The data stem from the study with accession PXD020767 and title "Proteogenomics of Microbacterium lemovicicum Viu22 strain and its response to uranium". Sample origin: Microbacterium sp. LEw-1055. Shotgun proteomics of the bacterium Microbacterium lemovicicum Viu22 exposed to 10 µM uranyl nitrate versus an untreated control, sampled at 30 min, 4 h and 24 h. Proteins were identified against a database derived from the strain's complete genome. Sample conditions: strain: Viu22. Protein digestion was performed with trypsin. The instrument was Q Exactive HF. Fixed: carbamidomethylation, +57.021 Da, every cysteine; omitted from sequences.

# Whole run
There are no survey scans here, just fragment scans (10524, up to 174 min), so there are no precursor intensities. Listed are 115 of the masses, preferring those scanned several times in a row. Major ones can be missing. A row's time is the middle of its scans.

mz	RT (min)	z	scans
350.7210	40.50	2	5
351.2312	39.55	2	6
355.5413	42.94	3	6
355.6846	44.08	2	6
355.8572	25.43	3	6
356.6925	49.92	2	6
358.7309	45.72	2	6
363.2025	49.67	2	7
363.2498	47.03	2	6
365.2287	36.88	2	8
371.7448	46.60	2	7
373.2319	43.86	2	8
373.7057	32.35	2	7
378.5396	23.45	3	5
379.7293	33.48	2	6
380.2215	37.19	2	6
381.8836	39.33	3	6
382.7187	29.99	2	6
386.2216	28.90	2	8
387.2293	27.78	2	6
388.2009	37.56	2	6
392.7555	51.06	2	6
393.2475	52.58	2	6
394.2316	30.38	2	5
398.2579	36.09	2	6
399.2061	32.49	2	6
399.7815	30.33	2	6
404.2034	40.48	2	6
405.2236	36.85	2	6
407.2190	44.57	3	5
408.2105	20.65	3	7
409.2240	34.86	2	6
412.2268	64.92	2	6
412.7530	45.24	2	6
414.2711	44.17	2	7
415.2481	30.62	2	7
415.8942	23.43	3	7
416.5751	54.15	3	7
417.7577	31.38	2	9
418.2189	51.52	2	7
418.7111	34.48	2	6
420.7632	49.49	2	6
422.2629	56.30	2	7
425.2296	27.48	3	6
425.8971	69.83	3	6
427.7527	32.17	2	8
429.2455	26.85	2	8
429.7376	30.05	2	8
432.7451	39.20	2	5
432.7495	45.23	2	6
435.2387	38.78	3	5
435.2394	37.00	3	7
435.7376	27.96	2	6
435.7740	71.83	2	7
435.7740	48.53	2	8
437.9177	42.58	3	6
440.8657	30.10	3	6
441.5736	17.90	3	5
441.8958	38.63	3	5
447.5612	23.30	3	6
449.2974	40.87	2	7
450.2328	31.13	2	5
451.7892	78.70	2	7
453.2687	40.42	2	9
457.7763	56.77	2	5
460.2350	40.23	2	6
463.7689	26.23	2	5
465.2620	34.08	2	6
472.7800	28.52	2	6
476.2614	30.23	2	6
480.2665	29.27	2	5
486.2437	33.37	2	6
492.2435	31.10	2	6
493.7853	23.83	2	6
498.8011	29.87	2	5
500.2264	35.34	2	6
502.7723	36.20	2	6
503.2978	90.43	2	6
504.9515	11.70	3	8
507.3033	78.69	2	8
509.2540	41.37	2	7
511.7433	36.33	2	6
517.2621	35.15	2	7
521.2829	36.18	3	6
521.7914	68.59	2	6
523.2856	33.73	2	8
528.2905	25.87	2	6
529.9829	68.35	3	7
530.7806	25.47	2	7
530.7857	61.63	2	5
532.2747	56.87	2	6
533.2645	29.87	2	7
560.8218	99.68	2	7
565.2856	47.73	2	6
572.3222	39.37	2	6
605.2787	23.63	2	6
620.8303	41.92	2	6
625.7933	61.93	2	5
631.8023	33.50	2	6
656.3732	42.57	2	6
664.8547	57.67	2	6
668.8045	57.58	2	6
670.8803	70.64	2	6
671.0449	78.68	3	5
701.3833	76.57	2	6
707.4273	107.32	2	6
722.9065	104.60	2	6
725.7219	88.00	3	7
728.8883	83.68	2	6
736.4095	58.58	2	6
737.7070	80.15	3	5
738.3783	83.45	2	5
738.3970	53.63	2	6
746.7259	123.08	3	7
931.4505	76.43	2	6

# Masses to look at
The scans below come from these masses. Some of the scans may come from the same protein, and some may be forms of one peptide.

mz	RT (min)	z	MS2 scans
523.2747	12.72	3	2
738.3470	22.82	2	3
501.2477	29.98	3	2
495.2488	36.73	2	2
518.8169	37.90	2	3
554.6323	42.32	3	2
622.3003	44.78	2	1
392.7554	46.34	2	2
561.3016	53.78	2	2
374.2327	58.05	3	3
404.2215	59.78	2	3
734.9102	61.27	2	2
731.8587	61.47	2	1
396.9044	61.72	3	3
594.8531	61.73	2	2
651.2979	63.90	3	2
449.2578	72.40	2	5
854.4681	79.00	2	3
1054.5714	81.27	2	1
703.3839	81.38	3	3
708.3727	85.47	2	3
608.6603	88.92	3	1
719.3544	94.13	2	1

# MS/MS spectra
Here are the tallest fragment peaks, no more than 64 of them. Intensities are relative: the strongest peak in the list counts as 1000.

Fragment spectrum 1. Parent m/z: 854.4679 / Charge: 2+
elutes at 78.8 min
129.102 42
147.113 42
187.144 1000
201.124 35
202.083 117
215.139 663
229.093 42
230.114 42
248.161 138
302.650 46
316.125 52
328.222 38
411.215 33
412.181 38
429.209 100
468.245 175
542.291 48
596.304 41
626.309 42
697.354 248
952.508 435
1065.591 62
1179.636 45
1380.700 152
Call: TLISNNIVGVTQGYTK (secure, 99%)
Explained peaks: 187.144 = a2 | 215.139 = b2 | 952.508 = y9 | 697.354 = y6 | 468.245 = y4 | 1380.700 = y13 | 248.161 = y2 | 202.083 = internal-SN | 429.209 = internal-ISNN | 1065.591 = y10 | 316.125 = internal-SNN | 1179.636 = y11 | 230.114 = internal-TQ | 147.113 = y1 | 129.102 = y1-18 | 229.093 = internal-NN | 626.309 = b6-17 | 596.304 = y5 | 328.222 = b3 | 201.124 = internal-IS

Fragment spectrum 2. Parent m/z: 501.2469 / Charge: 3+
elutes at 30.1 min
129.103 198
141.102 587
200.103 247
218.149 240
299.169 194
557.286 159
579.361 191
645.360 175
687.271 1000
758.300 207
Call: RGDGDADAVAQVEAK (probable, 90%)
Explained peaks: 687.271 = b7 | 200.103 = internal-AQ | 218.149 = y2 | 758.300 = b8 | 129.103 = y1-18 | 299.169 = internal-VAQ | 645.360 = y6 | 557.286 = y5-17

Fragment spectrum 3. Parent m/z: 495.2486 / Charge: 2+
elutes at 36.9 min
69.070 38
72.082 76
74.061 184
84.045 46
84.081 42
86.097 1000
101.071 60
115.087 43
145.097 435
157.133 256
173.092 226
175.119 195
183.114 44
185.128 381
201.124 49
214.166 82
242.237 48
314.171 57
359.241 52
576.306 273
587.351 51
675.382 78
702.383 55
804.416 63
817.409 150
Call: TADDVEALR (secure, 99%)
From: Peroxynitrite isomerase (MTE01_10640, A0A4Y3QJM9, Microbacterium testaceum)
Explained peaks: 86.097 = imm. L/I | 145.097 = a2 | 185.128 = internal-AL | 157.133 = internal-AL-28 | 173.092 = b2 | 175.119 = y1 | 74.061 = a1 | 817.409 = y7 | 72.082 = imm. V | 314.171 = internal-EAL | 702.383 = y6 | 359.241 = y3 | 587.351 = y5 | 84.045 = imm. E-18

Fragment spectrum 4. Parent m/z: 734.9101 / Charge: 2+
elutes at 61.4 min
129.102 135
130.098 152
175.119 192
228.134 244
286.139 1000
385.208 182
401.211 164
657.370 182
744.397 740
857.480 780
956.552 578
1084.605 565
Call: GDLVQVISGAKPER (secure, 99%)
From: Large ribosomal subunit protein uL24 (rplX, A0A2K2XRT7, Microbacterium testaceum)
Explained peaks: 286.139 = b3 | 857.480 = y8 | 744.397 = y7 | 956.552 = y9 | 1084.605 = y10 | 228.134 = internal-VQ | 175.119 = y1 | 385.208 = b4 | 657.370 = y6 | 401.211 = y3

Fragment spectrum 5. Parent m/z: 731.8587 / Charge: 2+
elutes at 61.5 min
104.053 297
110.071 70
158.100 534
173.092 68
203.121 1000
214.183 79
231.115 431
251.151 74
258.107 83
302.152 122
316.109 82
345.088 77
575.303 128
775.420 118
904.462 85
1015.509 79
Call: MVAEQESIADEIK (probable, 90%)
Explained peaks: 203.121 = a2 | 231.115 = b2 | 104.053 = imm. M | 575.303 = y5 | 302.152 = b3 | 775.420 = y7 | 904.462 = y8 | 258.107 = internal-EQ

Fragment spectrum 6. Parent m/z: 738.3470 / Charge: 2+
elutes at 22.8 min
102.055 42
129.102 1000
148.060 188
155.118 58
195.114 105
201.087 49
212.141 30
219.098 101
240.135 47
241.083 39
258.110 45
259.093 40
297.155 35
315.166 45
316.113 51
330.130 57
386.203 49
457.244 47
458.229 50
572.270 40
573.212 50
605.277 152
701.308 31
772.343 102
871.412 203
Call: KADAADEAVKEEAE (secure, 99%)
Explained peaks: 871.412 = b9 | 148.060 = y1 | 605.277 = y5 | 772.343 = b8 | 219.098 = y2 | 330.130 = y3-18 | 316.113 = internal-ADE | 386.203 = b4 | 201.087 = y2-18 | 457.244 = b5 | 258.110 = internal-ADA | 315.166 = b3 | 102.055 = imm. E | 572.270 = b6 | 259.093 = internal-EE | 241.083 = internal-EE-18 | 297.155 = b3-18 | 701.308 = b7

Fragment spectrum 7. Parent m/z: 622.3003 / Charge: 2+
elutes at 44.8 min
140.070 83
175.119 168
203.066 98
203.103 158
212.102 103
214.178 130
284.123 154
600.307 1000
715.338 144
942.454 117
Call: DSVNLDPAQER (secure, 99%)
Explained peaks: 600.307 = y5 | 175.119 = y1 | 284.123 = b3-18 | 715.338 = y6 | 203.066 = b2

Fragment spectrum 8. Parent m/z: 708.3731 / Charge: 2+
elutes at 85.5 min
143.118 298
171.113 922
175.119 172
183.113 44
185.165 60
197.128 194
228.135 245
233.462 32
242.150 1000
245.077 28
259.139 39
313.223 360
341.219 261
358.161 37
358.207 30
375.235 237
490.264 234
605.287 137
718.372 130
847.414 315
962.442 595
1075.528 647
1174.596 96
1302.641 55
Call: IGAVIDELDDVTR (secure, 99%)
Explained peaks: 242.150 = b3 | 171.113 = b2 | 1075.528 = y9 | 962.442 = y8 | 313.223 = a4 | 847.414 = y7 | 143.118 = a2 | 341.219 = b4 | 228.135 = internal-GAV | 375.235 = y3 | 490.264 = y4 | 175.119 = y1 | 605.287 = y5 | 718.372 = y6 | 1174.596 = y10 | 259.139 = y2-17 | 358.161 = internal-IDE | 358.207 = y3-17 | 245.077 = internal-DE

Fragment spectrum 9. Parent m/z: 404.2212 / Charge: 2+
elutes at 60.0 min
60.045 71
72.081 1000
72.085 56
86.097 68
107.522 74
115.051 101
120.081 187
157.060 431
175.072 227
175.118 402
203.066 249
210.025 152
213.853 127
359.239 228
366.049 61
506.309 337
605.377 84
Call: SDVFALR (secure, 99%)
Explained peaks: 72.081 = imm. V | 175.118 = y1 | 506.309 = y4 | 203.066 = b2 | 359.239 = y3 | 175.072 = a2 | 120.081 = imm. F | 605.377 = y5 | 60.045 = a1 | 86.097 = imm. L/I

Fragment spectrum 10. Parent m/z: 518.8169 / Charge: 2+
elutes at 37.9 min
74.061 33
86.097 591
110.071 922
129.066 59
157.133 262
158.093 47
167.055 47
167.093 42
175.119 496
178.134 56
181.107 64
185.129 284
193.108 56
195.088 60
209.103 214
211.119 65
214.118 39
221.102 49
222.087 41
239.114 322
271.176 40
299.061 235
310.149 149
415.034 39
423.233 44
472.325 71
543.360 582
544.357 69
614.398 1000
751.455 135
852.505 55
Call: LATHAAALLR (secure, 99%)
Explained peaks: 614.398 = y6 | 110.071 = imm. H | 86.097 = imm. L/I | 543.360 = y5 | 175.119 = y1 | 239.114 = internal-TH | 185.129 = b2 | 157.133 = a2 | 209.103 = internal-HA | 310.149 = internal-ATH | 751.455 = y7 | 472.325 = y4 | 211.119 = internal-TH-28 | 181.107 = internal-HA-28 | 852.505 = y8 | 221.102 = internal-TH-18 | 158.093 = y1-17 | 423.233 = b4 | 271.176 = y2-17 | 214.118 = internal-AAA | 74.061 = imm. T

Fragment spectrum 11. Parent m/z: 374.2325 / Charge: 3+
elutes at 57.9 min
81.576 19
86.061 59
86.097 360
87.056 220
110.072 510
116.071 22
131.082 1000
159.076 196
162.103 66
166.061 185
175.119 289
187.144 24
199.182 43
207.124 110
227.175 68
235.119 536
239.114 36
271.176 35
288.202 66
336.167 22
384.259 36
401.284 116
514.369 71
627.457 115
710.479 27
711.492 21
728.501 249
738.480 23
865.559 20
Call: SAPHTLILLR (secure, 99%)
Explained peaks: 131.082 = a2 | 235.119 = internal-PH | 110.072 = imm. H | 86.097 = imm. L/I | 175.119 = y1 | 728.501 = y6 | 159.076 = b2 | 401.284 = y3 | 627.457 = y5 | 207.124 = internal-PH-28 | 514.369 = y4 | 227.175 = internal-LI | 288.202 = y2 | 239.114 = internal-HT | 384.259 = y3-17 | 271.176 = y2-17 | 336.167 = internal-PHT | 865.559 = y7

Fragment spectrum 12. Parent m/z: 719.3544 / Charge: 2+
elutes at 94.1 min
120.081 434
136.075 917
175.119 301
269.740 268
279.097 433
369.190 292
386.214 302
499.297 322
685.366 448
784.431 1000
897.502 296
Call: YDFDIVGELPNR (secure, 99%)
Explained peaks: 784.431 = y7 | 136.075 = imm. Y | 685.366 = y6 | 120.081 = imm. F | 279.097 = b2 | 499.297 = y4 | 386.214 = y3 | 175.119 = y1 | 369.190 = y3-17

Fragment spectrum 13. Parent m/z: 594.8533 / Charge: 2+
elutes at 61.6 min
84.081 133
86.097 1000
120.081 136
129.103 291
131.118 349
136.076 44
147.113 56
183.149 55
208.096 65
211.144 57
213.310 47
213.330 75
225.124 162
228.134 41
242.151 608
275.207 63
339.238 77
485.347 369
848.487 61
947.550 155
Call: LQVFTDPLKK (secure, 99%)
Explained peaks: 86.097 = imm. L/I | 242.151 = b2 | 485.347 = y4 | 129.103 = y1-18 | 225.124 = b2-17 | 947.550 = y8 | 120.081 = imm. F | 84.081 = imm. K-17 | 339.238 = internal-PLK | 275.207 = y2 | 848.487 = y7 | 211.144 = internal-PL | 147.113 = y1 | 183.149 = internal-PL-28 | 228.134 = internal-QV

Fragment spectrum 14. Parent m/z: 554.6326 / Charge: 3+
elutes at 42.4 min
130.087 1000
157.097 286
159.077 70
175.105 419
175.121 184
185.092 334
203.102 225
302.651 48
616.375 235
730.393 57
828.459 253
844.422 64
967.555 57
Call: TTTSSSIRPDVQTLR (probable, 90%)
Explained peaks: 175.105 = a2 | 185.092 = b2-18 | 828.459 = y7 | 616.375 = y5 | 203.102 = b2 | 175.121 = y1 | 730.393 = y13^2+

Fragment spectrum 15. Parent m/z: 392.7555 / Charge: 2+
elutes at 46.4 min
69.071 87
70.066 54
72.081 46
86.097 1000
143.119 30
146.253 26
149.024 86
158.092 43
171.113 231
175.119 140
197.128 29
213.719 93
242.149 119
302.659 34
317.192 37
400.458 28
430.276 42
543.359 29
Call: IGALIAAR (probable, 95%)
From: D-3-phosphoglycerate dehydrogenase (NS220_18515, A0A147EN94, Microbacterium testaceum)
Explained peaks: 86.097 = imm. L/I | 171.113 = b2 | 175.119 = y1 | 242.149 = b3 | 158.092 = y1-17 | 430.276 = y4 | 317.192 = y3 | 143.119 = a2 | 543.359 = y5

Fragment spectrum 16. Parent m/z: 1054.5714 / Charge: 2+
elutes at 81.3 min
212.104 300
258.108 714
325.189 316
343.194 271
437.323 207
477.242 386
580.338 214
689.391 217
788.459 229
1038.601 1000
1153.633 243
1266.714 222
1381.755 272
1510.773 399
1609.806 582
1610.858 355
Call: EAGIKVEDIDHIVLVGGSTR (probable, 90%)
Explained peaks: 1038.601 = y10 | 258.108 = b3 | 1510.773 = y14 | 477.242 = y5 | 1381.755 = y13 | 1153.633 = y11 | 788.459 = y8 | 1266.714 = y12 | 689.391 = y7 | 580.338 = b6-18

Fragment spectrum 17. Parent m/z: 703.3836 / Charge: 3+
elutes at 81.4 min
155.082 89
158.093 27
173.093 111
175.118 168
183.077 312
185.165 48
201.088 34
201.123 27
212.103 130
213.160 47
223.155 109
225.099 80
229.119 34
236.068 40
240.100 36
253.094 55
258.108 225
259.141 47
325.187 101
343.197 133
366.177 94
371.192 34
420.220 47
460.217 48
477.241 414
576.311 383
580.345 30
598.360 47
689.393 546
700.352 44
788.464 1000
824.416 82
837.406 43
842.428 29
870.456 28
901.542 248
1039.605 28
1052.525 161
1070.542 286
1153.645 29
The same neutral mass as scan 16, in a different charge state and at about the same time. Recurring here: scan 16's b3, y5, y7, y8 and y11.
Call: EAGIKVEDIDHIVLVGGSTR (secure, 99%)
Explained peaks: 788.464 = y8 | 689.393 = y7 | 477.241 = y5 | 576.311 = y6 | 183.077 = b2-18 | 1070.542 = b10 | 901.542 = y9 | 258.108 = b3 | 175.118 = y1 | 1052.525 = b10-18 | 343.197 = a4 | 173.093 = a2 | 366.177 = internal-IDH | 824.416 = b8-18 | 225.099 = internal-DH-28 | 253.094 = internal-DH | 185.165 = internal-IV-28 | 460.217 = y5-17 | 598.360 = b6 | 213.160 = internal-IV | 420.220 = y4 | 259.141 = y2-17 | 240.100 = b3-18 | 201.088 = b2 | 229.119 = internal-VE | 371.192 = b4 | 580.345 = b6-18 | 842.428 = b8 | 1153.645 = y11 | 158.093 = y1-17 | 201.123 = internal-VE-28

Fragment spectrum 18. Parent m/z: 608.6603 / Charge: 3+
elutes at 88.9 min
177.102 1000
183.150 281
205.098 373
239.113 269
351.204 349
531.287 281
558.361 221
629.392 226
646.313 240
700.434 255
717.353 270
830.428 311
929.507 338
Call: EGPIFTHIVLADEINR (probable, 90%)
Explained peaks: 929.507 = y8 | 830.428 = y7 | 531.287 = y4 | 717.353 = y6 | 646.313 = y5

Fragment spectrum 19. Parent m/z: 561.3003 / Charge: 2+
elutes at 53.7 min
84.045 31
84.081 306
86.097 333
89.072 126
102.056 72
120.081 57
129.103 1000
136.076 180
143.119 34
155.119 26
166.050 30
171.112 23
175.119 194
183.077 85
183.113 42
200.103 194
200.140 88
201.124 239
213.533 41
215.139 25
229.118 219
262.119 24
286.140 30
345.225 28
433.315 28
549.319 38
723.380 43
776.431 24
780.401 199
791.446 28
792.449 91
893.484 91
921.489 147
Call: VEIGSYQGIR (secure, 99%)
Explained peaks: 86.097 = imm. L/I | 201.124 = a2 | 229.118 = b2 | 780.401 = y7 | 175.119 = y1 | 136.076 = imm. Y | 893.484 = y8 | 102.056 = imm. E | 723.380 = y6 | 84.045 = imm. E-18 | 345.225 = y3

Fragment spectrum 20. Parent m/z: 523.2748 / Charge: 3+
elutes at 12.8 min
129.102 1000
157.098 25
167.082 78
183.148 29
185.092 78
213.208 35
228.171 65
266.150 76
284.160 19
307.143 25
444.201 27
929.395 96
Call: VKPSVKPICDHCK (probable, 90%)
Explained peaks: 129.102 = y1-18 | 929.395 = y7 | 228.171 = b2 | 444.201 = y3 | 307.143 = y2

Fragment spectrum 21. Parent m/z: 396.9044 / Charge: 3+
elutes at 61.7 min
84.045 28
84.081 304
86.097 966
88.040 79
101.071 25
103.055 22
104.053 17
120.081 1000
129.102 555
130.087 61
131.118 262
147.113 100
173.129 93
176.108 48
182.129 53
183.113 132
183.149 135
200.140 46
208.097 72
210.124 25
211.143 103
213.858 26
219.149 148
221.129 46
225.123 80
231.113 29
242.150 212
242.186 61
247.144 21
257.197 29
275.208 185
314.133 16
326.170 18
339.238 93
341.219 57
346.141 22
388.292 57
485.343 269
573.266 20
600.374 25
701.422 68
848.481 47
Same neutral mass as scan 13, in a different charge state and at about the same time. Recurring here: scan 13's b2, y1, y2, y4 and y7.
Call: LQVFTDPLKK (secure, 99%)
Explained peaks: 120.081 = imm. F | 86.097 = imm. L/I | 129.102 = y1-18 | 84.081 = imm. K-17 | 485.343 = y4 | 242.150 = b2 | 275.208 = y2 | 219.149 = internal-VF-28 | 183.149 = internal-PL-28 | 211.143 = internal-PL | 147.113 = y1 | 339.238 = internal-PLK | 225.123 = b2-17 | 88.040 = imm. D | 701.422 = y6 | 130.087 = y1-17 | 242.186 = internal-LK | 388.292 = y3 | 341.219 = b3 | 848.481 = y7 | 257.197 = y2-18 | 84.045 = imm. Q-17 | 101.071 = imm. Q | 600.374 = y5 | 247.144 = internal-VF | 326.170 = internal-DPL | 314.133 = internal-TDP

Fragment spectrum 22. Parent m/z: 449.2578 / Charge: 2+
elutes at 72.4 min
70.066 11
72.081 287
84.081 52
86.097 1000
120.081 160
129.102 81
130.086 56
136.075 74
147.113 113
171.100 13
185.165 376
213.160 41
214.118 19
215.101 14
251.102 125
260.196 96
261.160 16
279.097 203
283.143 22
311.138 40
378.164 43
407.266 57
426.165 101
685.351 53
Call: LVDYFIK (probable, 95%)
Explained peaks: 86.097 = imm. L/I | 185.165 = a2 | 72.081 = imm. V | 279.097 = internal-DY | 120.081 = imm. F | 251.102 = internal-DY-28 | 147.113 = y1 | 426.165 = internal-DYF | 260.196 = y2 | 129.102 = y1-18 | 136.075 = imm. Y | 407.266 = y3 | 130.086 = y1-17 | 685.351 = y5 | 84.081 = imm. K-17 | 378.164 = internal-VDY | 213.160 = b2 | 311.138 = internal-YF | 283.143 = internal-YF-28 | 261.160 = internal-FI | 215.101 = internal-VD

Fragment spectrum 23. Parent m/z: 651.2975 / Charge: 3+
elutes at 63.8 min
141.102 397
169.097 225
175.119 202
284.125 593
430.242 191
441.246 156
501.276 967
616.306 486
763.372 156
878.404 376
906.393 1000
Call: SERPSSFDPADFDAPTGR (probable, 90%)
Explained peaks: 906.393 = b8 | 501.276 = y5 | 284.125 = internal-DPA | 616.306 = y6 | 141.102 = internal-PA-28 | 878.404 = y8 | 169.097 = internal-PA | 175.119 = y1 | 430.242 = y4 | 763.372 = y7

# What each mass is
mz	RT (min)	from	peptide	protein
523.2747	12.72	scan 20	VKPSVKPICDHCK	-
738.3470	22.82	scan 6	KADAADEAVKEEAE	-
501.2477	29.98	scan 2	RGDGDADAVAQVEAK	-
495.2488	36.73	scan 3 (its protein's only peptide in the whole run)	TADDVEALR	Peroxynitrite isomerase (A0A4Y3QJM9) (rests on one peptide)
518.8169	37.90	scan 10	LATHAAALLR	-
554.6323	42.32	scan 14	TTTSSSIRPDVQTLR	-
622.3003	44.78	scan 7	DSVNLDPAQER	-
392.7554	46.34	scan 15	IGALIAAR	D-3-phosphoglycerate dehydrogenase (A0A147EN94)
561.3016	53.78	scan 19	VEIGSYQGIR	-
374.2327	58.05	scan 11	SAPHTLILLR	-
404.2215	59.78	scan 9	SDVFALR	-
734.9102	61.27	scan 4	GDLVQVISGAKPER	rplX
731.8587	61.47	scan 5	MVAEQESIADEIK	-
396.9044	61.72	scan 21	LQVFTDPLKK	-
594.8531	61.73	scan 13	LQVFTDPLKK	-
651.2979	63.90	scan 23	SERPSSFDPADFDAPTGR	-
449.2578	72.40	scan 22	LVDYFIK	-
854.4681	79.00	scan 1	TLISNNIVGVTQGYTK	-
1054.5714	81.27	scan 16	EAGIKVEDIDHIVLVGGSTR	-
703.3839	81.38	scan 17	EAGIKVEDIDHIVLVGGSTR	-
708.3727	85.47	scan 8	IGAVIDELDDVTR	-
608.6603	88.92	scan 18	EGPIFTHIVLADEINR	-
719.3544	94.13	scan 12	YDFDIVGELPNR	-